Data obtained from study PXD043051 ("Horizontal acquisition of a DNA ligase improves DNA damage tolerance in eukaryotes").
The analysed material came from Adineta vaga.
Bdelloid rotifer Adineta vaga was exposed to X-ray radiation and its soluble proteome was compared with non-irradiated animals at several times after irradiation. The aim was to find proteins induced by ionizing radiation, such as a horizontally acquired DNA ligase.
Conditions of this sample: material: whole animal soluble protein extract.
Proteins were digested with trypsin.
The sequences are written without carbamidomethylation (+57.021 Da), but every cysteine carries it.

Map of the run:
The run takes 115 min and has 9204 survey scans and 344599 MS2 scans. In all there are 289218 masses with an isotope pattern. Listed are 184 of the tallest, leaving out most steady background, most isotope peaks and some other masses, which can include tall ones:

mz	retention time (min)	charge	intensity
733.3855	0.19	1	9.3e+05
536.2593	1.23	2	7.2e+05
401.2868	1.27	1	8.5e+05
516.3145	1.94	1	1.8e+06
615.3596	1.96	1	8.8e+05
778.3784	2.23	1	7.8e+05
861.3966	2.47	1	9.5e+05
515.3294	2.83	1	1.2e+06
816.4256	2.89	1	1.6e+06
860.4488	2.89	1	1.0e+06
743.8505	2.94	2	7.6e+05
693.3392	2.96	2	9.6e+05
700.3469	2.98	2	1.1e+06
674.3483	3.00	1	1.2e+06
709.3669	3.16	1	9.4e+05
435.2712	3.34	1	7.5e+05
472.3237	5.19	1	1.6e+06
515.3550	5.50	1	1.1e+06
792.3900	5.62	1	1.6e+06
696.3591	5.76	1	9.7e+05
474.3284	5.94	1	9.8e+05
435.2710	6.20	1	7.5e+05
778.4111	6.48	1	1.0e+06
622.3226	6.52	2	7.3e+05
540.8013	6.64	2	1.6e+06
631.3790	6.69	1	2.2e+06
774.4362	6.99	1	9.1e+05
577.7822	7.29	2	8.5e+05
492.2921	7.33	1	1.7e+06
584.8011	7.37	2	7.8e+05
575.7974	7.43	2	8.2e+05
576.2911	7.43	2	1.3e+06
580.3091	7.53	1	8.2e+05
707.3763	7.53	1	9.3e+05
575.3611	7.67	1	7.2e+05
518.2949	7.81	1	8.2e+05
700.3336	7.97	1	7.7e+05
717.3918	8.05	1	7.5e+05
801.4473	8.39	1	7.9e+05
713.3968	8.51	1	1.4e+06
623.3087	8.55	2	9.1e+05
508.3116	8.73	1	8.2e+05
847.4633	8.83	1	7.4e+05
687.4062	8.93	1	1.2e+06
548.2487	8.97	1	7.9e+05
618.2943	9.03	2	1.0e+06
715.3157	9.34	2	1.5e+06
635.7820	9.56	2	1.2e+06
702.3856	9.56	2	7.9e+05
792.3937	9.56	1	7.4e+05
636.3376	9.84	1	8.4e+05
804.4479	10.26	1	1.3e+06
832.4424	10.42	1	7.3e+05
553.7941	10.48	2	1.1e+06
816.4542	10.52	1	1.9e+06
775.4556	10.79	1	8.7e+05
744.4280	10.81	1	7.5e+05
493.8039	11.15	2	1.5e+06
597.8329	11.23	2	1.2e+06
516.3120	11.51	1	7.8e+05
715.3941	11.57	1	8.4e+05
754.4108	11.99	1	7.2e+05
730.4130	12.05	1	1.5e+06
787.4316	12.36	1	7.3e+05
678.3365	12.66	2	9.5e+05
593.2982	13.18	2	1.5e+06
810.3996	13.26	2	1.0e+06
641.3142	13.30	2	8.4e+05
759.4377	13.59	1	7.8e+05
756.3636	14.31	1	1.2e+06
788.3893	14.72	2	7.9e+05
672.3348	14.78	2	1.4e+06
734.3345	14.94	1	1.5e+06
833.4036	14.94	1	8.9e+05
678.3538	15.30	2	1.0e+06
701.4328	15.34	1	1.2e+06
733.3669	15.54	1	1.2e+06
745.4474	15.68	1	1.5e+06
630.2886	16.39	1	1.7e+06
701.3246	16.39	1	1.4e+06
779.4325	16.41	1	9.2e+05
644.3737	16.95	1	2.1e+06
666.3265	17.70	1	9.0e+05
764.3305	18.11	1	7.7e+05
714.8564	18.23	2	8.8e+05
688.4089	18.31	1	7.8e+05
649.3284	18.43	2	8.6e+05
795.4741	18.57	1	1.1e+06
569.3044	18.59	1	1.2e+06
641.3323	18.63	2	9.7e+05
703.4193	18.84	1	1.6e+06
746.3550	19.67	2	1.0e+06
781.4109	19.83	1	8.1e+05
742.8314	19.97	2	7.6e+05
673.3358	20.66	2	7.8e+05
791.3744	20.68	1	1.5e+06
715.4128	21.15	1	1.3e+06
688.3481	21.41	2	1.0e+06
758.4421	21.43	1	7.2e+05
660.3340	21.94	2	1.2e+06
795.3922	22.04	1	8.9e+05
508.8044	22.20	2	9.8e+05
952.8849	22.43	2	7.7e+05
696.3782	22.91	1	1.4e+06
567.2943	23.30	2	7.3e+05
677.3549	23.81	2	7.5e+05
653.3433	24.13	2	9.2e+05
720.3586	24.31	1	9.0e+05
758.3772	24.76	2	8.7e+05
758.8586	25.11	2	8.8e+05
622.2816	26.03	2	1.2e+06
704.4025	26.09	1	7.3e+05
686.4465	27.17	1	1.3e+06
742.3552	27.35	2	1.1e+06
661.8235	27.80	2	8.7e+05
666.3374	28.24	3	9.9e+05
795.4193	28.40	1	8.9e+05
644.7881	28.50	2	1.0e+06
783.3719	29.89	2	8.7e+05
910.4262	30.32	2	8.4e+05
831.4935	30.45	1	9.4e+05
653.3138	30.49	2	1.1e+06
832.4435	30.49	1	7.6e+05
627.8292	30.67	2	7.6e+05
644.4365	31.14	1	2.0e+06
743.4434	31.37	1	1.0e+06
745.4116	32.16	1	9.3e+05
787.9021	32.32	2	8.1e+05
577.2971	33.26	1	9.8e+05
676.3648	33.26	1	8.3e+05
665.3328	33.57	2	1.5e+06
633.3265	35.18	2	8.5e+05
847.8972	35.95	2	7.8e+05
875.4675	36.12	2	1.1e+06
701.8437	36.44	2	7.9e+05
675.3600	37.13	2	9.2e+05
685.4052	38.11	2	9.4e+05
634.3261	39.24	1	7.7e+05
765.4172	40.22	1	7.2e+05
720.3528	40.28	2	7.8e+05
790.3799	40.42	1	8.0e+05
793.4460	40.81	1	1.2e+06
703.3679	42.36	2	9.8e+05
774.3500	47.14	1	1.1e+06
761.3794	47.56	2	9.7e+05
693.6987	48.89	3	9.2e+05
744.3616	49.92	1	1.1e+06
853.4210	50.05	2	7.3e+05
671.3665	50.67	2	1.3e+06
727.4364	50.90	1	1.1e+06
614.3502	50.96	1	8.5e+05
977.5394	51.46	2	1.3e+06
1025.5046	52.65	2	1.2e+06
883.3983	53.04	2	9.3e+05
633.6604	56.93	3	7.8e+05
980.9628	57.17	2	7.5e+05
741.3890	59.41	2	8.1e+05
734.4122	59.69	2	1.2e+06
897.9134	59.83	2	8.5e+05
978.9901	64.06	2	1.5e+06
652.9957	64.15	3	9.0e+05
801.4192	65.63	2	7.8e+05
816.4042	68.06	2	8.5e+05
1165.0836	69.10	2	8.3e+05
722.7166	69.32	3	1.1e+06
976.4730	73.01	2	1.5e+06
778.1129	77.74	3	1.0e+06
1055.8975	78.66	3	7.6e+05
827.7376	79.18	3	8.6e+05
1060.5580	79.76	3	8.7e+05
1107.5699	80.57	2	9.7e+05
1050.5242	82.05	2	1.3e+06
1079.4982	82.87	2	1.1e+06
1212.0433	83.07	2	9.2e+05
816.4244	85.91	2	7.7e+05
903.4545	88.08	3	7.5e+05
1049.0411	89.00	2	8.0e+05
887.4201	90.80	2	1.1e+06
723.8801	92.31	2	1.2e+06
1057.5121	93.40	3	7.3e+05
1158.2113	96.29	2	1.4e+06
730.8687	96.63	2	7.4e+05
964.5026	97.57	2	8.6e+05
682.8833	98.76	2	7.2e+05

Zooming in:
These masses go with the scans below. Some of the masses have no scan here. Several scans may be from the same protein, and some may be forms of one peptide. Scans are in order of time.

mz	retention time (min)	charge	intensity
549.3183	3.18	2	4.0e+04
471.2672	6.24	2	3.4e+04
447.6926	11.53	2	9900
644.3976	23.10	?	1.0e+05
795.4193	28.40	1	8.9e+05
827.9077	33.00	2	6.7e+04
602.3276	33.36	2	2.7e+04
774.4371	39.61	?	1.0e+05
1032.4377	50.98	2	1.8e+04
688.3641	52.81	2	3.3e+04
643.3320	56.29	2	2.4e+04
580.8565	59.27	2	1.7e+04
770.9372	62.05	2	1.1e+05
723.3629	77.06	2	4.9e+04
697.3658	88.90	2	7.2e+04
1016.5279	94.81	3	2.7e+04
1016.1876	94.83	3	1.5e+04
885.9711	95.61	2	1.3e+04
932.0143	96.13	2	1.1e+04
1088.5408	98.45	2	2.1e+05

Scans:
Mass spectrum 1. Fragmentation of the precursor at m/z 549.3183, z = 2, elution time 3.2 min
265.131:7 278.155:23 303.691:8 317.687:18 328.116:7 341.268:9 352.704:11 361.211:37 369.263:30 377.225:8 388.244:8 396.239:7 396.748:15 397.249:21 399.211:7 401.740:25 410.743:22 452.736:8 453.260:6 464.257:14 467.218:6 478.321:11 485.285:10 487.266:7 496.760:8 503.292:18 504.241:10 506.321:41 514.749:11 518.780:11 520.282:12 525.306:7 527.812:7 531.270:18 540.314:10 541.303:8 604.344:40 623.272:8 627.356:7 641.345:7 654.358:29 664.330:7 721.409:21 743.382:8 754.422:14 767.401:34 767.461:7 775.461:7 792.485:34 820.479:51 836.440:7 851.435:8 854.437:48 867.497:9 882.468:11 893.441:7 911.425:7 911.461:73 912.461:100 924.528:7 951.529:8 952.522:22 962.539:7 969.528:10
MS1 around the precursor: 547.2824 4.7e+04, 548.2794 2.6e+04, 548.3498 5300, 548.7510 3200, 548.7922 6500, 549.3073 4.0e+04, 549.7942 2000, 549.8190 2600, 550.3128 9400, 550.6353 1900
Peak identities: 278.16 -> y2 +MK | 377.23 -> y3 +V | 464.26 -> y4 +S | 369.26 -> b3 +RLV | 506.32 -> b4 +H | 317.69 -> b5²⁺ +Q | 721.41 -> b6 +S | 361.21 -> b6²⁺ | 820.48 -> b7 +V | 410.74 -> b7²⁺ | 951.53 -> b8 +M | 352.70 -> b6-NH3²⁺ | 401.74 -> b7-H2O²⁺ | 341.27 -> a3 | 792.49 -> a7 | 540.31 -> prec-H2O²⁺
Candidate sequences:
1. RLVHQSVMK 0.98

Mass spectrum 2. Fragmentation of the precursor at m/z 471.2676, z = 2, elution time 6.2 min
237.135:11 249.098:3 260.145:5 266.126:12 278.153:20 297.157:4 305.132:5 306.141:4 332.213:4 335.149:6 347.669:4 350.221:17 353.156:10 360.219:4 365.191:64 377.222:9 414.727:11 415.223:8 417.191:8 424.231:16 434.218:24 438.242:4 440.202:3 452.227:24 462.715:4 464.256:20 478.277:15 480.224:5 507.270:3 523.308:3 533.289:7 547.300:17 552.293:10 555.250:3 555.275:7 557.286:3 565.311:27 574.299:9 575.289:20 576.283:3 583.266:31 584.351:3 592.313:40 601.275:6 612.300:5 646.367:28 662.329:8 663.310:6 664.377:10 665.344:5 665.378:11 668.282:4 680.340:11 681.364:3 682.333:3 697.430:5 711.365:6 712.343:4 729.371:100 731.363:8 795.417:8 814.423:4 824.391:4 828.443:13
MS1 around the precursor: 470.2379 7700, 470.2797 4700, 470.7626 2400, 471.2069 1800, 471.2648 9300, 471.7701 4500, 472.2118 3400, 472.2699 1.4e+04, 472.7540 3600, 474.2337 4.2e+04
Relative to scan 1, this peptide measures about 156.10 Da lighter. Shared peaks include that scan's y2, y3 and y4. Moved by the same mass: scan 1's b4 to 350.22 (b3 here), b6 to 565.31 (b5 here), b7 to 664.38 (b6 here), b8 to 795.42 (b7 here).
Peak identities: 278.15 -> y2 +MK | 377.22 -> y3 +V | 464.26 -> y4 +S | 592.31 -> y5 +Q | 729.37 -> y6 +H | 365.19 -> y6²⁺ | 828.44 -> y7 +V | 414.73 -> y7²⁺ | 350.22 -> b3 +LVH | 478.28 -> b4 +Q | 565.31 -> b5 +S | 664.38 -> b6 +V | 795.42 -> b7 +M | 260.15 -> y2-H2O | 574.30 -> y5-H2O | 575.29 -> y5-NH3 | 711.37 -> y6-H2O | 712.34 -> y6-NH3 | 332.21 -> b3-H2O | 547.30 -> b5-H2O | 646.37 -> b6-H2O | 237.14 -> internal VH | 266.13 -> internal HQ | 335.15 -> internal HQS-H2O | 353.16 -> internal HQS | 452.23 -> internal VHQS
Candidate sequences:
1. LVHQSVMK 0.99

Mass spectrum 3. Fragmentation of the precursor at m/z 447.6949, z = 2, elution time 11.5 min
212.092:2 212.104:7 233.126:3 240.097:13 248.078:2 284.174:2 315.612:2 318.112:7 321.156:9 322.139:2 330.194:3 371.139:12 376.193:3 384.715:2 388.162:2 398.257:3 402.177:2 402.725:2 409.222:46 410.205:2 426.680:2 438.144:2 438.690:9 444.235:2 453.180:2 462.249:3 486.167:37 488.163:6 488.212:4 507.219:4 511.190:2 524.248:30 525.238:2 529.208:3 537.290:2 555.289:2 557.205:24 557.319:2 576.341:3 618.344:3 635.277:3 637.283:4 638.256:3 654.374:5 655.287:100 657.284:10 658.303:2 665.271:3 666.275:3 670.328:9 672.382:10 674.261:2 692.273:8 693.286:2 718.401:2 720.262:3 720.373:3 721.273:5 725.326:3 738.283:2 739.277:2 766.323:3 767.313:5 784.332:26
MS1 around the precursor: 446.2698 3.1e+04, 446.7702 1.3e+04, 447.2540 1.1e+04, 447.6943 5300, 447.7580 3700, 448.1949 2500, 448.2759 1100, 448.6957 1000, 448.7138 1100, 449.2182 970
Peak identities: 409.22 -> y3 +AYR | 524.25 -> y4 +D | 655.29 -> y5 +M | 766.32 -> y6 +E[Dehydrated] | 240.10 -> b2 +QE[Dehydrated] | 371.14 -> b3 +M | 486.17 -> b4 +D | 557.21 -> b5 +A | 720.26 -> b6 +Y | 321.16 -> y2-NH3 | 507.22 -> y4-NH3 | 637.28 -> y5-H2O | 638.26 -> y5-NH3 | 212.10 -> a2 | 529.21 -> a5 | 692.27 -> a6 | 438.69 -> prec-H2O²⁺ | 318.11 -> internal MDA
Candidate sequences:
1. QE[Dehydrated]MDAYR 0.25

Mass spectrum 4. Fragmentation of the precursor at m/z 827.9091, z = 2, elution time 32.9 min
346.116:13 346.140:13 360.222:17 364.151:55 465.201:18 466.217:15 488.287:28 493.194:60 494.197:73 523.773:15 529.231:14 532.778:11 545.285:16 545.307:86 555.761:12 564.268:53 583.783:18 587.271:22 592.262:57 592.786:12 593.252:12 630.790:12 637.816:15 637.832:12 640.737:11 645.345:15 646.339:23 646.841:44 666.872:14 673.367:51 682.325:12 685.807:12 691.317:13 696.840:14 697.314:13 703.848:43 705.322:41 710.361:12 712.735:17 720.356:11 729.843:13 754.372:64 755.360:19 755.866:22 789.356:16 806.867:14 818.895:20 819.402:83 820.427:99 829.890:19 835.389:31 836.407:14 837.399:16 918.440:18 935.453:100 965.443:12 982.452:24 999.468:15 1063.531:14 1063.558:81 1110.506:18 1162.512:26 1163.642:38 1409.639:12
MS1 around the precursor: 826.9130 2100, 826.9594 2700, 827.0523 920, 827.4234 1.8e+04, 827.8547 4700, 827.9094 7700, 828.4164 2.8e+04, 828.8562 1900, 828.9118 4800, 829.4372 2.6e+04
Peak identities: 360.22 -> y3 +NVK | 488.29 -> y4 +Q | 545.31 -> y5 +G | 673.37 -> y6 +Q | 820.43 -> y7 +F | 935.45 -> y8 +D | 1063.56 -> y9 +K | 646.34 -> y11²⁺ +EV | 703.85 -> y12²⁺ +D | 754.37 -> y13²⁺ +T | 364.15 -> b3 +FTD | 493.19 -> b4 +E | 592.26 -> b5 +V | 720.36 -> b6 +K | 835.39 -> b7 +D | 982.45 -> b8 +F | 1110.51 -> b9 +Q | 555.76 -> b9²⁺ | 1409.64 -> b12 +GQN | 705.32 -> b12²⁺ | 918.44 -> y8-NH3 | 523.77 -> y9-NH3²⁺ | 637.82 -> y11-NH3²⁺ | 346.14 -> b3-H2O | 965.44 -> b8-NH3 | 465.20 -> a4 | 564.27 -> a5 | 818.90 -> prec-H2O²⁺ | 819.40 -> prec-NH3²⁺
Candidate sequences:
1. FTDEVKDFQGQNVK 0.99

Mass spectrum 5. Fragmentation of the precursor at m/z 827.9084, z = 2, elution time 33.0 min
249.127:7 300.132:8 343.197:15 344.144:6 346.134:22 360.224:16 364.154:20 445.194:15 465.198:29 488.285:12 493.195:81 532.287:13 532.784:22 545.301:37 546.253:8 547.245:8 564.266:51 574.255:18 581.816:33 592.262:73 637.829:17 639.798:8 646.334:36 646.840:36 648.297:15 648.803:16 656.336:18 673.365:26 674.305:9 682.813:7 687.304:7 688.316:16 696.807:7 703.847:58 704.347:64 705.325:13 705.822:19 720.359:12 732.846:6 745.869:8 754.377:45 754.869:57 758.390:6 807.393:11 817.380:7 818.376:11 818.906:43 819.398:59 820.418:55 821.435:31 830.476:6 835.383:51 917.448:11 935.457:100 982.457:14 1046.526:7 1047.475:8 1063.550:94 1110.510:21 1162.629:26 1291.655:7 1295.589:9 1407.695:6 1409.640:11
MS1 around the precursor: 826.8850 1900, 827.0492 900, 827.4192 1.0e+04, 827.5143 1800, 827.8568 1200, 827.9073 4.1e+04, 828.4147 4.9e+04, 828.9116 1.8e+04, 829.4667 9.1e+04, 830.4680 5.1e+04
Same precursor as scan 4 and at about the same time. Shared peaks include scan 4's y5, y6, y7, y8, y9, y11²⁺, y12²⁺ and y13²⁺.
Peak identities: 360.22 -> y3 +NVK | 488.29 -> y4 +Q | 545.30 -> y5 +G | 673.37 -> y6 +Q | 820.42 -> y7 +F | 935.46 -> y8 +D | 1063.55 -> y9 +K | 532.29 -> y9²⁺ | 1162.63 -> y10 +V | 581.82 -> y10²⁺ | 1291.66 -> y11 +E | 646.33 -> y11²⁺ | 703.85 -> y12²⁺ +D | 754.38 -> y13²⁺ +T | 249.13 -> b2 +FT | 364.15 -> b3 +D | 493.20 -> b4 +E | 592.26 -> b5 +V | 720.36 -> b6 +K | 835.38 -> b7 +D | 982.46 -> b8 +F | 1110.51 -> b9 +Q | 1295.59 -> b11 +GQ | 648.30 -> b11²⁺ | 1409.64 -> b12 +N | 705.33 -> b12²⁺ | 754.87 -> b13²⁺ +V | 343.20 -> y3-NH3 | 656.34 -> y6-NH3 | 917.45 -> y8-H2O | 1046.53 -> y9-NH3 | 637.83 -> y11-NH3²⁺ | 745.87 -> y13-NH3²⁺ | 346.13 -> b3-H2O | 574.26 -> b5-H2O | 817.38 -> b7-H2O | 547.25 -> b9-NH3²⁺ | 639.80 -> b11-NH3²⁺ | 696.81 -> b12-NH3²⁺ | 465.20 -> a4 | 564.27 -> a5 | 807.39 -> a7 | 818.91 -> prec-H2O²⁺ | 819.40 -> prec-NH3²⁺ | 300.13 -> internal GQN | 344.14 -> internal DEV | 445.19 -> internal TDEV | 646.84 -> y11²⁺ 13C | 648.80 -> b11²⁺ 13C | 704.35 -> y12²⁺ 13C | 705.82 -> b12²⁺ 13C
Candidate sequences:
1. FTDEVKDFQGQNVK 0.99

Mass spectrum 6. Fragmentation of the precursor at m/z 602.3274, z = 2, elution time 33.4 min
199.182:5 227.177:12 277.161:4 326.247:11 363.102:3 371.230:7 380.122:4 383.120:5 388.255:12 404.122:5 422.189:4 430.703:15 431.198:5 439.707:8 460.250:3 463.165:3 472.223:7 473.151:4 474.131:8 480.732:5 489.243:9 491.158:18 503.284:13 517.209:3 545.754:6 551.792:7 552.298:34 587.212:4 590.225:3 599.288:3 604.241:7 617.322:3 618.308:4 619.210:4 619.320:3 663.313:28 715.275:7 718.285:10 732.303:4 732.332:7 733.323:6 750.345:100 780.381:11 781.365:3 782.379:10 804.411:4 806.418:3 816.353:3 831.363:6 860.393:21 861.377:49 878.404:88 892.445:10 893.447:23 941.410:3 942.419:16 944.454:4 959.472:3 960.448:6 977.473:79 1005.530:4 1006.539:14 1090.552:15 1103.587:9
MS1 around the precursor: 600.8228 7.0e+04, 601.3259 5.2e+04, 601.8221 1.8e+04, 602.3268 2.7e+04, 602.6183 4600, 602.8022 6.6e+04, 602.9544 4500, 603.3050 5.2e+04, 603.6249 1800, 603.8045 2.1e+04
Peak identities: 388.26 -> y3 +QLK | 503.28 -> y4 +D | 663.31 -> y5 +C | 750.35 -> y6 +S | 878.40 -> y7 +Q | 439.71 -> y7²⁺ | 977.47 -> y8 +V | 489.24 -> y8²⁺ | 1090.55 -> y9 +L | 227.18 -> b2 +LL | 326.25 -> b3 +V | 944.45 -> b8 | 371.23 -> y3-NH3 | 732.33 -> y6-H2O | 733.32 -> y6-NH3 | 860.39 -> y7-H2O | 861.38 -> y7-NH3 | 430.70 -> y7-H2O²⁺ | 431.20 -> y7-NH3²⁺ | 959.47 -> y8-H2O | 960.45 -> y8-NH3 | 480.73 -> y8-NH3²⁺ | 199.18 -> a2 | 404.12 -> internal CDQ | 491.16 -> internal QSCD | 517.21 -> internal CDQL
Candidate sequences:
1. LLVQSCDQLK 0.99

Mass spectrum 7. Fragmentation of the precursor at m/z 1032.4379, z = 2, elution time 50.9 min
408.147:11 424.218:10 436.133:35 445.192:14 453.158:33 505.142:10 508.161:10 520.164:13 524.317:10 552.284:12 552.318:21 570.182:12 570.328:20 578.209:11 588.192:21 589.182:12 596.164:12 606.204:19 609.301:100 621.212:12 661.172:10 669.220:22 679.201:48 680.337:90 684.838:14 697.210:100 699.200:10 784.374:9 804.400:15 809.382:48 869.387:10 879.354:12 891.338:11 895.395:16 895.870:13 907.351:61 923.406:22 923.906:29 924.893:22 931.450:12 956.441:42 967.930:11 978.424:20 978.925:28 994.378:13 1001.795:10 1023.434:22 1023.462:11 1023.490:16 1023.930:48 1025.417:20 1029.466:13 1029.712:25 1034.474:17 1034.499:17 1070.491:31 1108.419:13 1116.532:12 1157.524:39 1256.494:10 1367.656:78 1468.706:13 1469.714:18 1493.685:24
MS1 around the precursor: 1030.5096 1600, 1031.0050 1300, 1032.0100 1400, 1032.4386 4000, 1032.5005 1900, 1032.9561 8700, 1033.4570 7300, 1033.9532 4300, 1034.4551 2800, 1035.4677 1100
Peak identities: 424.22 -> y3 +NYK | 552.28 -> y4 +Q | 609.30 -> y5 +G | 680.34 -> y6 +A | 809.38 -> y7 +E | 956.44 -> y8 +F | 1070.49 -> y9 +N | 1157.52 -> y10 +S | 1367.66 -> y12 +PL | 1468.71 -> y13 +T | 923.41 -> y16²⁺ +GCC | 436.13 -> b4 | 596.16 -> b5 +C | 697.21 -> b6 +T | 907.35 -> b8 +PL | 994.38 -> b9 +S | 1108.42 -> b10 +N | 679.20 -> b6-H2O | 669.22 -> a6 | 879.35 -> a8 | 1023.43 -> prec-H2O²⁺ | 1023.93 -> prec-NH3²⁺ | 923.91 -> y16²⁺ 13C | 1469.71 -> y13 13C
Candidate sequences:
1. SMGCCTPLSNFEAGQNYK 0.99

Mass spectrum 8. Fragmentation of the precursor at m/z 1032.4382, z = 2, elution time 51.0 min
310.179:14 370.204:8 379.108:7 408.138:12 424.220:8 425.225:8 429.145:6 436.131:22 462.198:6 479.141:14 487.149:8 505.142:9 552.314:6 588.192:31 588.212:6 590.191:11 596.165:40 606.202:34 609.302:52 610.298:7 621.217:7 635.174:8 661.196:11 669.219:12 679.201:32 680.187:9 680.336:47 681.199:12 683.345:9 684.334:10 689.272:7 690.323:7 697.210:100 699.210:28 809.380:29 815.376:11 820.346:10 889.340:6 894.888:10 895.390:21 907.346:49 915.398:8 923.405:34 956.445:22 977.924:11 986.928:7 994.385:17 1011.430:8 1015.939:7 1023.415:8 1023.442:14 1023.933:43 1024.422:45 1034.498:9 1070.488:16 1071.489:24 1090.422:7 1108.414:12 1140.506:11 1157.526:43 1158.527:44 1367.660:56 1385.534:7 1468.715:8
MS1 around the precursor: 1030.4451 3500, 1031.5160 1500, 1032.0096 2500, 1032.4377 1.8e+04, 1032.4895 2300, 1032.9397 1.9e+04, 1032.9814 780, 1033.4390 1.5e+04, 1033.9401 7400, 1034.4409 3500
Same precursor as scan 7 and at about the same time. Shared peaks include scan 7's y6, y7, y8, y9, y10, y12, y13 and y16²⁺.
Peak identities: 310.18 -> y2 +YK | 424.22 -> y3 +N | 609.30 -> y5 +GQ | 680.34 -> y6 +A | 809.38 -> y7 +E | 956.45 -> y8 +F | 1070.49 -> y9 +N | 1157.53 -> y10 +S | 1367.66 -> y12 +PL | 684.33 -> y12²⁺ | 1468.72 -> y13 +T | 894.89 -> y15²⁺ +CC | 923.41 -> y16²⁺ +G | 436.13 -> b4 | 596.17 -> b5 +C | 697.21 -> b6 +T | 907.35 -> b8 +PL | 994.39 -> b9 +S | 1108.41 -> b10 +N | 1140.51 -> y10-NH3 | 679.20 -> b6-H2O | 889.34 -> b8-H2O | 1090.42 -> b10-H2O | 408.14 -> a4 | 669.22 -> a6 | 1023.44 -> prec-H2O²⁺ | 1023.93 -> prec-NH3²⁺ | 462.20 -> internal NFEA | 479.14 -> internal GCCT | 895.39 -> y15²⁺ 13C | 1158.53 -> y10 13C
Candidate sequences:
1. SMGCCTPLSNFEAGQNYK 0.99

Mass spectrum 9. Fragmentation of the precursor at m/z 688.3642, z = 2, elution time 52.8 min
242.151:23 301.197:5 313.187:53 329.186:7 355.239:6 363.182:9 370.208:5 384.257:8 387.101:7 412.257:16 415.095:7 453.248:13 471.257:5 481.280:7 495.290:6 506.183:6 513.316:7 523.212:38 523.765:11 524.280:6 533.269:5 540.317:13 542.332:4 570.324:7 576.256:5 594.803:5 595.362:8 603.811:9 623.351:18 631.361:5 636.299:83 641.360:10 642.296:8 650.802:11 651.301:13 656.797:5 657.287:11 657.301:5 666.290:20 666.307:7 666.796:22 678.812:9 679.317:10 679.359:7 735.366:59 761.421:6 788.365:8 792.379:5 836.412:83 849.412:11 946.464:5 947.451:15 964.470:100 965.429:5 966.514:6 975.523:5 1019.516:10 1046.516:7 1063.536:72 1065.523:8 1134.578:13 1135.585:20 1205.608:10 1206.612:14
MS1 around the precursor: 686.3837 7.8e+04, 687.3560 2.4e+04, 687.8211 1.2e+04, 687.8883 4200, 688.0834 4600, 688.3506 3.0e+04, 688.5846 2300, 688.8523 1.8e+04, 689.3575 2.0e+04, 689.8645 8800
Peak identities: 363.18 -> y3 +MGR | 523.21 -> y4 +C | 636.30 -> y5 +I | 735.37 -> y6 +V | 836.41 -> y7 +T | 964.47 -> y8 +Q | 1063.54 -> y9 +V | 1134.58 -> y10 +A | 1205.61 -> y11 +A | 242.15 -> b3 +AVA | 313.19 -> b4 +A | 412.26 -> b5 +V | 540.32 -> b6 +Q | 641.36 -> b7 +T | 506.18 -> y4-NH3 | 946.46 -> y8-H2O | 947.45 -> y8-NH3 | 1046.52 -> y9-NH3 | 523.77 -> y9-NH3²⁺ | 594.80 -> y11-NH3²⁺ | 623.35 -> b7-H2O | 679.36 -> prec-H2O²⁺ | 370.21 -> internal AAVQ | 1206.61 -> y11 13C
Candidate sequences:
1. AVAAVQTVICMGR 0.99

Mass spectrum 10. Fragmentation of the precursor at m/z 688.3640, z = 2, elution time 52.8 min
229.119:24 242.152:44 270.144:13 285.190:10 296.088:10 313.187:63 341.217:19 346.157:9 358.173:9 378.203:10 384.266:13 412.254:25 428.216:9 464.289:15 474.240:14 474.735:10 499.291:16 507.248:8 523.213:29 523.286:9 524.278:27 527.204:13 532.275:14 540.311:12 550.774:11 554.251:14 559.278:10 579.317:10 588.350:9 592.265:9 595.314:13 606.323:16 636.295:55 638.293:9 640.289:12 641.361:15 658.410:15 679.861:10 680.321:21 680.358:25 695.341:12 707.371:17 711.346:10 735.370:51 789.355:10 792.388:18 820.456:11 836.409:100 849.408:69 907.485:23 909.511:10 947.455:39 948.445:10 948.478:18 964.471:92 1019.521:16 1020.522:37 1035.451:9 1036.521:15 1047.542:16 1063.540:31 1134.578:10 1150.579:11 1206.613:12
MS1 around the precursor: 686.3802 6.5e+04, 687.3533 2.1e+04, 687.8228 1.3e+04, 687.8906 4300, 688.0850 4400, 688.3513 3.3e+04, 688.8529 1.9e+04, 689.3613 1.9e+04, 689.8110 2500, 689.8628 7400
Same precursor as scan 9 and at about the same time. Recurring here: scan 9's b7, y4, y5, y6, y7, y8, y9 and y10.
Peak identities: 523.21 -> y4 | 636.30 -> y5 +I | 735.37 -> y6 +V | 836.41 -> y7 +T | 964.47 -> y8 +Q | 1063.54 -> y9 +V | 532.28 -> y9²⁺ | 1134.58 -> y10 +A | 242.15 -> b3 +AVA | 313.19 -> b4 +A | 412.25 -> b5 +V | 540.31 -> b6 +Q | 641.36 -> b7 +T | 346.16 -> y3-NH3 | 947.46 -> y8-NH3 | 559.28 -> y10-NH3²⁺ | 523.29 -> b6-NH3 | 285.19 -> a4 | 679.86 -> prec-NH3²⁺ | 341.22 -> internal VAAV | 474.24 -> internal TVIC
Candidate sequences:
1. AVAAVQTVICMGR 0.99

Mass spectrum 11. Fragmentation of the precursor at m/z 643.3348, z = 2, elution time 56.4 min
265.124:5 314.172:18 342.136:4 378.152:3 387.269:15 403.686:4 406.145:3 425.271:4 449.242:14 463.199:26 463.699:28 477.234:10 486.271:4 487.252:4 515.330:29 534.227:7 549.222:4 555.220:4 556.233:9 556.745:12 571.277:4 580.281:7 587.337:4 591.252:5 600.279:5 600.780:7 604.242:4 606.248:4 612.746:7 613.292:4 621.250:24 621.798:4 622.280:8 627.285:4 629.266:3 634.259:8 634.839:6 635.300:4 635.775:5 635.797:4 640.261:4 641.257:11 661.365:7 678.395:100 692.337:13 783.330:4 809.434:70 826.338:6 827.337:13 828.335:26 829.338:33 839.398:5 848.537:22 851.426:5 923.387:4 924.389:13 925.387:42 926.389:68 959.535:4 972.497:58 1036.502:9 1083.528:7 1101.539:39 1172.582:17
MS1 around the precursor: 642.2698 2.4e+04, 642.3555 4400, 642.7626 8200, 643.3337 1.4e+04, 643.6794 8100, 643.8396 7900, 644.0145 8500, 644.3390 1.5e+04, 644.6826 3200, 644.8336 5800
Peak identities: 387.27 -> y3 +VLR | 515.33 -> y4 +Q | 678.40 -> y5 +Y | 809.43 -> y6 +M | 972.50 -> y7 +Y | 1101.54 -> y8 +E | 1172.58 -> y9 +A | 314.17 -> b3 +LAE | 477.23 -> b4 +Y | 661.37 -> y5-NH3 | 1083.53 -> y8-H2O | 449.24 -> a4
Candidate sequences:
1. LAEYMYQVLR 0.99

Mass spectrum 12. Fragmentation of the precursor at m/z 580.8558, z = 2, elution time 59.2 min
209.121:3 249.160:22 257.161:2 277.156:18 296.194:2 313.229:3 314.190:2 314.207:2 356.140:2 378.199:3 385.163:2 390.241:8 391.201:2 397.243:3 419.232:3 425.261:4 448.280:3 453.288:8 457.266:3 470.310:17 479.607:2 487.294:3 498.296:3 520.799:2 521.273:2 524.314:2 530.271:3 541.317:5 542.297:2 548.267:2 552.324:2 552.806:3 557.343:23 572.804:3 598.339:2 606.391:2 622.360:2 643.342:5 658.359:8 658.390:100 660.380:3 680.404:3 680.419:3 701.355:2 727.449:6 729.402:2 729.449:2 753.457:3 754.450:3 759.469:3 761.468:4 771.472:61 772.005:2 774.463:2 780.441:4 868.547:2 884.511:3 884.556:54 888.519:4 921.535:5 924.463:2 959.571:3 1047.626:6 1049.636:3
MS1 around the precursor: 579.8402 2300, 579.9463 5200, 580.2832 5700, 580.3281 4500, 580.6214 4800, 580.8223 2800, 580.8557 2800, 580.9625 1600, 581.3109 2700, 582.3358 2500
Peak identities: 470.31 -> y4 | 557.34 -> y5 +S | 658.39 -> y6 +T | 771.47 -> y7 +I | 884.56 -> y8 +L | 1047.63 -> y9 +Y | 524.31 -> y9²⁺ | 277.16 -> b2 +LY | 390.24 -> b3 +L | 257.16 -> y2-NH3 | 453.29 -> y4-NH3 | 753.46 -> y7-H2O | 754.45 -> y7-NH3 | 249.16 -> a2
Candidate sequences:
1. LYLITSPVVR 0.99

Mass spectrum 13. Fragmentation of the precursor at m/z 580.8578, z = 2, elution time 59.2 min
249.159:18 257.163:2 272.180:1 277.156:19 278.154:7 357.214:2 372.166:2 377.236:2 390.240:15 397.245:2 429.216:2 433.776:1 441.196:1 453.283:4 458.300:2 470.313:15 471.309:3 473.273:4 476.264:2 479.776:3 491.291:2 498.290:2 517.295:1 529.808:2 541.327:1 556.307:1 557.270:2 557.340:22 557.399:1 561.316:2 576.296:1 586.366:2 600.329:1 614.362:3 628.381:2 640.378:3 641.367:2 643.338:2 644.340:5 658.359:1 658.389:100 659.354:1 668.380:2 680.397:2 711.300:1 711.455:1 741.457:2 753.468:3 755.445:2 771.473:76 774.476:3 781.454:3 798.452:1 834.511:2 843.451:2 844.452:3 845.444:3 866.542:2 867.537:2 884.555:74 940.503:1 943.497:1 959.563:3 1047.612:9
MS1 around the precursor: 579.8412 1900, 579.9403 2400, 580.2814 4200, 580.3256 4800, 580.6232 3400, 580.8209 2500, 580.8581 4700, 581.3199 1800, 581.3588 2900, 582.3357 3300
Same precursor as scan 12 and at about the same time. The peaks in common include scan 12's b2, b3, y4, y5, y6, y7, y8 and y9.
Peak identities: 470.31 -> y4 | 557.34 -> y5 +S | 658.39 -> y6 +T | 771.47 -> y7 +I | 884.56 -> y8 +L | 1047.61 -> y9 +Y | 277.16 -> b2 +LY | 390.24 -> b3 +L | 257.16 -> y2-NH3 | 453.28 -> y4-NH3 | 640.38 -> y6-H2O | 641.37 -> y6-NH3 | 753.47 -> y7-H2O | 377.24 -> y7-H2O²⁺ | 866.54 -> y8-H2O | 867.54 -> y8-NH3 | 433.78 -> y8-H2O²⁺ | 586.37 -> b5-H2O | 249.16 -> a2
Candidate sequences:
1. LYLITSPVVR 0.99

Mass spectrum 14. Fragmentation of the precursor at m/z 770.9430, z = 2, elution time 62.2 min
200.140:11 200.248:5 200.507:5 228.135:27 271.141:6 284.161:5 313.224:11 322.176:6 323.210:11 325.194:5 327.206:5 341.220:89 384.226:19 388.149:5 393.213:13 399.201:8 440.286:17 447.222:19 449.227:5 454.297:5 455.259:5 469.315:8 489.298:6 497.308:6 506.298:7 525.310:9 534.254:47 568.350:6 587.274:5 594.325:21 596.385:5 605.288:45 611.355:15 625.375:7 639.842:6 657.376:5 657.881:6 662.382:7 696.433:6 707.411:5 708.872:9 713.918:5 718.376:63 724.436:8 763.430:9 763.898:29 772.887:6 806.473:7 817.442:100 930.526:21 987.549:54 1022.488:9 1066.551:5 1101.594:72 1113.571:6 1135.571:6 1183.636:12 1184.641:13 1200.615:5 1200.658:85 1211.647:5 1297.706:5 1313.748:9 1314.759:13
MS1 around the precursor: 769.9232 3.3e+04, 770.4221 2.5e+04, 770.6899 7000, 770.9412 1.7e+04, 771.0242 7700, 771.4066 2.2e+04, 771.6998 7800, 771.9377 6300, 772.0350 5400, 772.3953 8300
Peak identities: 447.22 -> y4 | 534.25 -> y5 +S | 605.29 -> y6 +A | 718.38 -> y7 +L | 817.44 -> y8 +V | 930.53 -> y9 +I | 987.55 -> y10 +G | 1101.59 -> y11 +N | 1200.66 -> y12 +V | 1313.75 -> y13 +I | 657.38 -> y13²⁺ | 713.92 -> y14²⁺ +L | 228.14 -> b2 +NL | 341.22 -> b3 +I | 440.29 -> b4 +V | 611.36 -> b6 +NG | 724.44 -> b7 +I | 587.27 -> y6-H2O | 1183.64 -> y12-NH3 | 323.21 -> b3-H2O | 594.33 -> b6-NH3 | 707.41 -> b7-NH3 | 806.47 -> b8-NH3 | 200.14 -> a2 | 313.22 -> a3 | 271.14 -> internal VNG | 327.21 -> internal IVN | 384.23 -> internal IVNG | 388.15 -> internal SNGE | 657.88 -> y13²⁺ 13C | 1184.64 -> y12-NH3 13C | 1314.76 -> y13 13C
Candidate sequences:
1. NLIVNGIVLASNGEK 0.99

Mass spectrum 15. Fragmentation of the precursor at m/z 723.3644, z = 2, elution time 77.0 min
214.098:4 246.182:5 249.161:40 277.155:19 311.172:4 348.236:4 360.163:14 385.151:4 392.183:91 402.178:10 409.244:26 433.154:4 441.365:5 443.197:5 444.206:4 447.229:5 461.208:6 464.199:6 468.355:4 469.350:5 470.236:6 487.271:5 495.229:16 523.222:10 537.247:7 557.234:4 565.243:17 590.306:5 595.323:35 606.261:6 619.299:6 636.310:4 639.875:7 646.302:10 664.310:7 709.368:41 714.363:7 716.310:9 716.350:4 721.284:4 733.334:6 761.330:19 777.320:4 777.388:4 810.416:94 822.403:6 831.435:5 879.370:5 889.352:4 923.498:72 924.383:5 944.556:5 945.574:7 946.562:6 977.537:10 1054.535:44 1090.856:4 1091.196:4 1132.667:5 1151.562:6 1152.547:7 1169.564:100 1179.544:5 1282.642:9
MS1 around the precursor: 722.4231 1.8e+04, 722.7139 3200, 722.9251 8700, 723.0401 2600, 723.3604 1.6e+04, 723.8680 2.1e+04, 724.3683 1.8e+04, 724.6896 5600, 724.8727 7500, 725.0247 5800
Peak identities: 246.18 -> y2 +VK | 409.24 -> y3 +Y | 595.32 -> y4 +W | 709.37 -> y5 +N | 810.42 -> y6 +T | 923.50 -> y7 +L | 1054.54 -> y8 +M | 1169.56 -> y9 +D | 1282.64 -> y10 +I | 277.16 -> b2 +YI | 392.18 -> b3 +D | 523.22 -> b4 +M | 636.31 -> b5 +L | 1151.56 -> y9-H2O | 1152.55 -> y9-NH3 | 249.16 -> a2 | 495.23 -> a4 | 714.36 -> prec-H2O²⁺ | 402.18 -> internal TNW | 461.21 -> internal DMLT | 565.24 -> internal TNWY
Candidate sequences:
1. YIDMLTNWYVK 0.99

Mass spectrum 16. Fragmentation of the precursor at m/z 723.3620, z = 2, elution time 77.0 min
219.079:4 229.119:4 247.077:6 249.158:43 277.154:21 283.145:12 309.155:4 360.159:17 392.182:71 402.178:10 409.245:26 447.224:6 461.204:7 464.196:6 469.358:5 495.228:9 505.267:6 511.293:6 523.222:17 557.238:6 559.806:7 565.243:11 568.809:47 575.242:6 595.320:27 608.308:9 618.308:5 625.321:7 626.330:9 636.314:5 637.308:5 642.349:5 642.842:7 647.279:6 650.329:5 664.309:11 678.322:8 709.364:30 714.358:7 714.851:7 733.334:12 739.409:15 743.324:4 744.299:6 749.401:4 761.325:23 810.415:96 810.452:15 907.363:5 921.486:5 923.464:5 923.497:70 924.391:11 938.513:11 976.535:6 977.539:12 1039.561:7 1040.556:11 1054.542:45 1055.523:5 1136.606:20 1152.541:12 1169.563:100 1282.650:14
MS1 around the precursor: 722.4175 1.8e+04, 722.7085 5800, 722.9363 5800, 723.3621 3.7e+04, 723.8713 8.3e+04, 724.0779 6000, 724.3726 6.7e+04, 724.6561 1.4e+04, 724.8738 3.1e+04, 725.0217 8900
Same precursor as scan 15 and at about the same time. The peaks in common include that scan's y3, y4, y5, y6, y7, y8, y9 and y10.
Peak identities: 409.25 -> y3 +YVK | 595.32 -> y4 +W | 709.36 -> y5 +N | 810.42 -> y6 +T | 923.50 -> y7 +L | 1054.54 -> y8 +M | 1169.56 -> y9 +D | 1282.65 -> y10 +I | 277.15 -> b2 +YI | 392.18 -> b3 +D | 523.22 -> b4 +M | 636.31 -> b5 +L | 1152.54 -> y9-NH3 | 249.16 -> a2 | 495.23 -> a4 | 608.31 -> a5 | 714.36 -> prec-H2O²⁺ | 714.85 -> prec-NH3²⁺ | 219.08 -> internal DM-CO | 229.12 -> internal ID | 247.08 -> internal DM | 360.16 -> internal IDM | 402.18 -> internal TNW | 461.20 -> internal DMLT | 464.20 -> internal NWY | 565.24 -> internal TNWY
Candidate sequences:
1. YIDMLTNWYVK 0.99

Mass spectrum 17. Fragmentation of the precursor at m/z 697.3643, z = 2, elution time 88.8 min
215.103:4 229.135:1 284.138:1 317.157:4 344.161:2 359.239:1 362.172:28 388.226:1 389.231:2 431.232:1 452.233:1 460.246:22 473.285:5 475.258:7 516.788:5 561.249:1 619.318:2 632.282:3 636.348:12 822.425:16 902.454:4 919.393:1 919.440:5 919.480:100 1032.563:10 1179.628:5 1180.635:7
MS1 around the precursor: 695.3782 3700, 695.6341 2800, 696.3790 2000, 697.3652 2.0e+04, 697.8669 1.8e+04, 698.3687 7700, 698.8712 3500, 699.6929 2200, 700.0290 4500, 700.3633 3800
Peak identities: 359.24 -> y3 +ALR | 473.29 -> y4 +N | 636.35 -> y5 +Y | 822.43 -> y6 +W | 919.48 -> y7 +P | 460.25 -> y7²⁺ | 1032.56 -> y8 +L | 516.79 -> y8²⁺ | 1179.63 -> y9 +F | 215.10 -> b2 +DV | 362.17 -> b3 +F | 475.26 -> b4 +L | 619.32 -> y5-NH3 | 902.45 -> y7-NH3 | 344.16 -> b3-H2O | 284.14 -> internal PW | 561.25 -> internal PWYN | 632.28 -> internal PWYNA | 1180.64 -> y9 13C
Candidate sequences:
1. DVFLPWYNALR 0.99

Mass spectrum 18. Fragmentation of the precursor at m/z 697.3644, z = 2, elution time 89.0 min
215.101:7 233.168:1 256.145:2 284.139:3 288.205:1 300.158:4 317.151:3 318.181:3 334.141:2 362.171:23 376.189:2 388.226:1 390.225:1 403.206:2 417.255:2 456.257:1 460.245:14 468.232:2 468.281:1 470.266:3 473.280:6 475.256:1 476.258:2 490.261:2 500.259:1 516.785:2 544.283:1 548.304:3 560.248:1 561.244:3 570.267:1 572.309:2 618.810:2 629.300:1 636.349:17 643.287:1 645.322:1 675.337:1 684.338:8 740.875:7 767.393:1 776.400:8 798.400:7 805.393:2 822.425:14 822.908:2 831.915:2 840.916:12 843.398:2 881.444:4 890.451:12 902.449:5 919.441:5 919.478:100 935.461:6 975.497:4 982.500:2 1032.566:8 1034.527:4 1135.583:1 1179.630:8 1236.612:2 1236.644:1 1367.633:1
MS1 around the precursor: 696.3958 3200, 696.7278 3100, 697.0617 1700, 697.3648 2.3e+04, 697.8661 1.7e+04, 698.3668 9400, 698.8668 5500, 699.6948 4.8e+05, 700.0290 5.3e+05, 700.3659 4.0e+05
Same precursor as scan 17 and at about the same time. The peaks in common include that scan's y4, y5, y6, y7, y7²⁺, y8, y8²⁺ and y9.
Peak identities: 288.21 -> y2 +LR | 473.28 -> y4 +NA | 636.35 -> y5 +Y | 822.43 -> y6 +W | 919.48 -> y7 +P | 460.25 -> y7²⁺ | 1032.57 -> y8 +L | 516.79 -> y8²⁺ | 1179.63 -> y9 +F | 215.10 -> b2 +DV | 362.17 -> b3 +F | 475.26 -> b4 +L | 572.31 -> b5 +P | 456.26 -> y4-NH3 | 805.39 -> y6-NH3 | 403.21 -> y6-NH3²⁺ | 902.45 -> y7-NH3 | 256.15 -> internal PW-CO | 284.14 -> internal PW | 561.24 -> internal PWYN
Candidate sequences:
1. DVFLPWYNALR 0.99

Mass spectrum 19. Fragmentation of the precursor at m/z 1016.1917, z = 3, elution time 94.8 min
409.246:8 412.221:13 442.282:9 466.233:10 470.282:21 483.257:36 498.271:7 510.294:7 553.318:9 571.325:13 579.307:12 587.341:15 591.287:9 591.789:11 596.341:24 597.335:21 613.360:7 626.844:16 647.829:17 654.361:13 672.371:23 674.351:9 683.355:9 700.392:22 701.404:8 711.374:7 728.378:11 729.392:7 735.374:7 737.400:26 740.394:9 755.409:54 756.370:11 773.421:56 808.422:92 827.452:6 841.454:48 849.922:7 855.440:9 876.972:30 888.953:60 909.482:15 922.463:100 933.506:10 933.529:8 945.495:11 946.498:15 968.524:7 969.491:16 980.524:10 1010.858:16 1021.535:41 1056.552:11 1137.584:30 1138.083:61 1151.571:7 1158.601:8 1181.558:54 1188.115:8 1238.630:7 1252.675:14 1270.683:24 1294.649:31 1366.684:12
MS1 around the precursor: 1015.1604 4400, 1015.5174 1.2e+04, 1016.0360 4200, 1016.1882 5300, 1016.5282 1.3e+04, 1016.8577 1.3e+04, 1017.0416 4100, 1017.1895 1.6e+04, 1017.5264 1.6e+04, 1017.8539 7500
Peak identities: 409.25 -> y3 +YVK | 510.29 -> y4 +T | 711.37 -> y6 +NS | 808.42 -> y7 +P | 922.46 -> y8 +N | 1021.54 -> y9 +V | 1181.56 -> y10 +C | 591.29 -> y10²⁺ | 1294.65 -> y11 +L | 647.83 -> y11²⁺ | 888.95 -> y16²⁺ | 945.50 -> y17²⁺ +L | 1137.58 -> y20²⁺ +PWT | 1188.12 -> y21²⁺ +T | 1238.63 -> y22²⁺ +T | 470.28 -> b4 | 571.33 -> b5 +T | 672.37 -> b6 +T | 773.42 -> b7 +T | 1056.55 -> b9 +PW | 1270.68 -> b11 +TL | 553.32 -> b5-H2O | 654.36 -> b6-H2O | 755.41 -> b7-H2O | 1252.68 -> b11-H2O | 442.28 -> a4 | 412.22 -> internal LPSN | 483.26 -> internal PSNLA | 498.27 -> internal PWTL | 596.34 -> internal PSNLAL | 591.79 -> y10²⁺ 13C | 1138.08 -> y20²⁺ 13C
Candidate sequences:
1. LVAWTTTPWTLPSNLALCVNPNSTYVK 0.99

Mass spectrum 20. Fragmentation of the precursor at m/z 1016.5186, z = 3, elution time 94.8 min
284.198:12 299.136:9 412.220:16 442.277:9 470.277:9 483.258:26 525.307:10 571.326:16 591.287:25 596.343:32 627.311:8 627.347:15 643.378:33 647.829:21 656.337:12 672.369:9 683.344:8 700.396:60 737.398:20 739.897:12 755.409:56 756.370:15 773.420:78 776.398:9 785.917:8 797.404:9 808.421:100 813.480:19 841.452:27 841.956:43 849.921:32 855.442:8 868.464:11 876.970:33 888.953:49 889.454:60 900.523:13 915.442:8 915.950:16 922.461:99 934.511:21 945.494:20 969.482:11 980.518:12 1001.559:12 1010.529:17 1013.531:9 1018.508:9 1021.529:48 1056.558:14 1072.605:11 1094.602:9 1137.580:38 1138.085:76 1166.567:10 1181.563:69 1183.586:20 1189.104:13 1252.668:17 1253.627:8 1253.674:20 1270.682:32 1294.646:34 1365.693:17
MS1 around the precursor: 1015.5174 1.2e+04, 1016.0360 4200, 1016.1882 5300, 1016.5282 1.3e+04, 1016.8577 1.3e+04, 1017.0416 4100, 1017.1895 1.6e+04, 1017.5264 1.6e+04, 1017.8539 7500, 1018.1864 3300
Peak identities: 808.42 -> y7 | 922.46 -> y8 +N | 1021.53 -> y9 +V | 1181.56 -> y10 +C | 591.29 -> y10²⁺ | 1294.65 -> y11 +L | 647.83 -> y11²⁺ | 1365.69 -> y12 +A | 683.34 -> y12²⁺ | 739.90 -> y13²⁺ +L | 888.95 -> y16²⁺ +PSN | 945.49 -> y17²⁺ +L | 1137.58 -> y20²⁺ +PWT | 284.20 -> b3 +LVA | 470.28 -> b4 +W | 571.33 -> b5 +T | 672.37 -> b6 +T | 773.42 -> b7 +T | 1056.56 -> b9 +PW | 1270.68 -> b11 +TL | 755.41 -> b7-H2O | 1252.67 -> b11-H2O | 1010.53 -> prec-NH3³⁺ | 299.14 -> internal PSN | 412.22 -> internal LPSN | 483.26 -> internal PSNLA | 596.34 -> internal PSNLAL | 889.45 -> y16²⁺ 13C | 1138.09 -> y20²⁺ 13C | 1253.67 -> b11-H2O 13C
Candidate sequences:
1. LVAWTTTPWTLPSNLALCVNPNSTYVK as its M+1 isotope 0.90

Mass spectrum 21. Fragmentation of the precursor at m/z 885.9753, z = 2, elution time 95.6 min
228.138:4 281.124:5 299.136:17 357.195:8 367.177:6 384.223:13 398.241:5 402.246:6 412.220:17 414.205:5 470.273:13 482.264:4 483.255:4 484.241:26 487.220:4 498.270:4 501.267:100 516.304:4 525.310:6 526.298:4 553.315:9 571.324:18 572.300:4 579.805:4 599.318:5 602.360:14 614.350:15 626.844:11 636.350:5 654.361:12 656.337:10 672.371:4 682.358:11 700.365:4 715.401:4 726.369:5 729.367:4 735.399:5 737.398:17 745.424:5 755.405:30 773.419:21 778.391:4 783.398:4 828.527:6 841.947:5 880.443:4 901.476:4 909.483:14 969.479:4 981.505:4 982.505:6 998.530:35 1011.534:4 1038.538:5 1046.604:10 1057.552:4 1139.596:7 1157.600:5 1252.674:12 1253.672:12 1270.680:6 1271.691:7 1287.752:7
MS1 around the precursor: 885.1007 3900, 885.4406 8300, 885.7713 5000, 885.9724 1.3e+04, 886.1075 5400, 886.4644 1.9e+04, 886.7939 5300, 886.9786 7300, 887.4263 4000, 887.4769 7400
Compared with scan 19, the neutral mass is about 1275.62 Da lighter. Recurring here: that scan's b4, b5, b6, b7 and b11.
Peak identities: 501.27 -> y5 | 614.35 -> y6 +L | 715.40 -> y7 +T | 901.48 -> y8 +W | 998.53 -> y9 +P | 470.27 -> b4 | 571.32 -> b5 +T | 672.37 -> b6 +T | 773.42 -> b7 +T | 1157.60 -> b10 +PWT | 1270.68 -> b11 +L | 483.26 -> y5-H2O | 484.24 -> y5-NH3 | 981.51 -> y9-NH3 | 553.32 -> b5-H2O | 654.36 -> b6-H2O | 755.41 -> b7-H2O | 1038.54 -> b9-H2O | 1139.60 -> b10-H2O | 1252.67 -> b11-H2O | 745.42 -> a7 | 281.12 -> internal PSN-H2O | 299.14 -> internal PSN | 412.22 -> internal LPSN | 498.27 -> internal PWTL | 682.36 -> internal PWTLPS | 1253.67 -> b11-H2O 13C | 1271.69 -> b11 13C
Candidate sequences:
1. LVAWTTTPWTLPSNLA 0.99

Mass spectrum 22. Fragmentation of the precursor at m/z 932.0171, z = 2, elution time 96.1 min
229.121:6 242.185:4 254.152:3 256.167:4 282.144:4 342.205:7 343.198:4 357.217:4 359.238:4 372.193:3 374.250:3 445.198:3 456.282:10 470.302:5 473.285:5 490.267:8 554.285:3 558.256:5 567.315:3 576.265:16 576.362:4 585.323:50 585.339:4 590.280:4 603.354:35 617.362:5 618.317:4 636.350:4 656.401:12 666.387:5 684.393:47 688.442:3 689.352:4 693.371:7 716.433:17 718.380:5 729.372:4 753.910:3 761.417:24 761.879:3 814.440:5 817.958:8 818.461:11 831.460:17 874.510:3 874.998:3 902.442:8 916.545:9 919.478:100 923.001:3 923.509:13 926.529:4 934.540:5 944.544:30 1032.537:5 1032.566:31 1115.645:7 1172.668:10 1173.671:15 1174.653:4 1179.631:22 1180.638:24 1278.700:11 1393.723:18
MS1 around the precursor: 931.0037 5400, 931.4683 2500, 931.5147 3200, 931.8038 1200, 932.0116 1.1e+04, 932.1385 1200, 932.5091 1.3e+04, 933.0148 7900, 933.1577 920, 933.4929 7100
Peak identities: none
Candidate sequences: unknown

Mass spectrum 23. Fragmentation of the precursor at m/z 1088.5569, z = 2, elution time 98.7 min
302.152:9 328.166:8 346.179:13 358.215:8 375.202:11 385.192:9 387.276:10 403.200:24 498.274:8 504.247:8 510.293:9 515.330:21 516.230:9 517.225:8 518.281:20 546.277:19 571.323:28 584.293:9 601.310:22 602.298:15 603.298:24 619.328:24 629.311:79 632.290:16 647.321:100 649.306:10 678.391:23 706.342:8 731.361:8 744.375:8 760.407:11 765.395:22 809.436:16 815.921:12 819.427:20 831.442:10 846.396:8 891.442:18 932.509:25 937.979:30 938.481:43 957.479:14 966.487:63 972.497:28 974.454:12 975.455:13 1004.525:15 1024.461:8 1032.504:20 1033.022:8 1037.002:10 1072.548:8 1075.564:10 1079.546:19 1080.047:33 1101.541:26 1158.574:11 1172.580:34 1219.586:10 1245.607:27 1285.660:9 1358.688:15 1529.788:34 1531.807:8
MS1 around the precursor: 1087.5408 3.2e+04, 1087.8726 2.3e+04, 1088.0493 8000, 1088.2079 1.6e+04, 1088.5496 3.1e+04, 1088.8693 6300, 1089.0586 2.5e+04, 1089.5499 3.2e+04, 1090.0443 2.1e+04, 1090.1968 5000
Compared with scan 11, the neutral mass is about 890.44 Da heavier. Recurring here: that scan's y3, y4, y5, y6, y7, y8 and y9.
Peak identities: 387.28 -> y3 +VLR | 515.33 -> y4 +Q | 678.39 -> y5 +Y | 809.44 -> y6 +M | 972.50 -> y7 +Y | 1101.54 -> y8 +E | 1172.58 -> y9 +A | 1285.66 -> y10 +L | 1529.79 -> y12 +PF | 765.40 -> y12²⁺ | 815.92 -> y13²⁺ +T | 937.98 -> y15²⁺ +PF | 966.49 -> y16²⁺ +G | 302.15 -> b3 +LMG | 546.28 -> b5 +PF | 647.32 -> b6 +T | 744.38 -> b7 +P | 891.44 -> b8 +F | 1004.53 -> b9 +L | 1075.56 -> b10 +A | 957.48 -> y16-H2O²⁺ | 629.31 -> b6-H2O | 518.28 -> a5 | 619.33 -> a6 | 1079.55 -> prec-H2O²⁺ | 1080.05 -> prec-NH3²⁺ | 328.17 -> internal PFT-H2O | 346.18 -> internal PFT | 358.22 -> internal PFL | 403.20 -> internal GPFT | 938.48 -> y15²⁺ 13C
Candidate sequences:
1. LMGPFTPFLAEYMYQVLR 0.99

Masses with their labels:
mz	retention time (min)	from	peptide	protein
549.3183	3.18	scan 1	RLVHQSVMK	Isoleucine--tRNA ligase, cytoplasmic (A0A815LMD6)
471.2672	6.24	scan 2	LVHQSVMK	Isoleucine--tRNA ligase, cytoplasmic (A0A815LMD6)
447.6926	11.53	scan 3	QE[Dehydrated]MDAYR (only a guess)	Isoleucine--tRNA ligase, cytoplasmic (A0A815LMD6), if the peptide is right
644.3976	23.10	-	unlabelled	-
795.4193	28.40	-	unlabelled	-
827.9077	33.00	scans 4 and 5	FTDEVKDFQGQNVK	Isoleucine--tRNA ligase, cytoplasmic (A0A815LMD6)
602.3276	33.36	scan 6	LLVQSCDQLK	Isoleucine--tRNA ligase, cytoplasmic (A0A815LMD6)
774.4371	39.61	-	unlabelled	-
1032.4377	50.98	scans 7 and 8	SMGCCTPLSNFEAGQNYK	Isoleucine--tRNA ligase, cytoplasmic (A0A815LMD6)
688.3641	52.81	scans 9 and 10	AVAAVQTVICMGR	Isoleucine--tRNA ligase, cytoplasmic (A0A815LMD6)
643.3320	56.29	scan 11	LAEYMYQVLR	Isoleucine--tRNA ligase, cytoplasmic (A0A815LMD6)
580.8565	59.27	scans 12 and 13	LYLITSPVVR	Isoleucine--tRNA ligase, cytoplasmic (A0A815LMD6)
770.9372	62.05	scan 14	NLIVNGIVLASNGEK	Isoleucine--tRNA ligase, cytoplasmic (A0A815LMD6)
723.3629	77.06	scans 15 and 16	YIDMLTNWYVK	Isoleucine--tRNA ligase, cytoplasmic (A0A815LMD6)
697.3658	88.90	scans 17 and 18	DVFLPWYNALR	Isoleucine--tRNA ligase, cytoplasmic (A0A815LMD6)
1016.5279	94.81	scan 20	LVAWTTTPWTLPSNLALCVNPNSTYVK as its M+1 isotope	Isoleucine--tRNA ligase, cytoplasmic (A0A815LMD6)
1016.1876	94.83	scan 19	LVAWTTTPWTLPSNLALCVNPNSTYVK	Isoleucine--tRNA ligase, cytoplasmic (A0A815LMD6)
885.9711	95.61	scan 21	LVAWTTTPWTLPSNLA	Isoleucine--tRNA ligase, cytoplasmic (A0A815LMD6)
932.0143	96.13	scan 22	unlabelled	-
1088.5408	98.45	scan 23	LMGPFTPFLAEYMYQVLR	Isoleucine--tRNA ligase, cytoplasmic (A0A815LMD6)

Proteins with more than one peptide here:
- Scans 1, 2, 4, 5, 6, 7, 8, 9, 10, 11, 12, 13, 14, 15, 16, 17, 18, 19, 20, 21 and 23: 14 peptides of Isoleucine--tRNA ligase, cytoplasmic (EDS130_LOCUS36603, A0A815LMD6, Adineta ricciae). These scans cover residues 189-206, 227-253, 364-377, 392-400, 592-606, 631-640, 657-677, 736-746, 778-795 and 832-844 of its 1496 residues. Scan 3 may belong here too.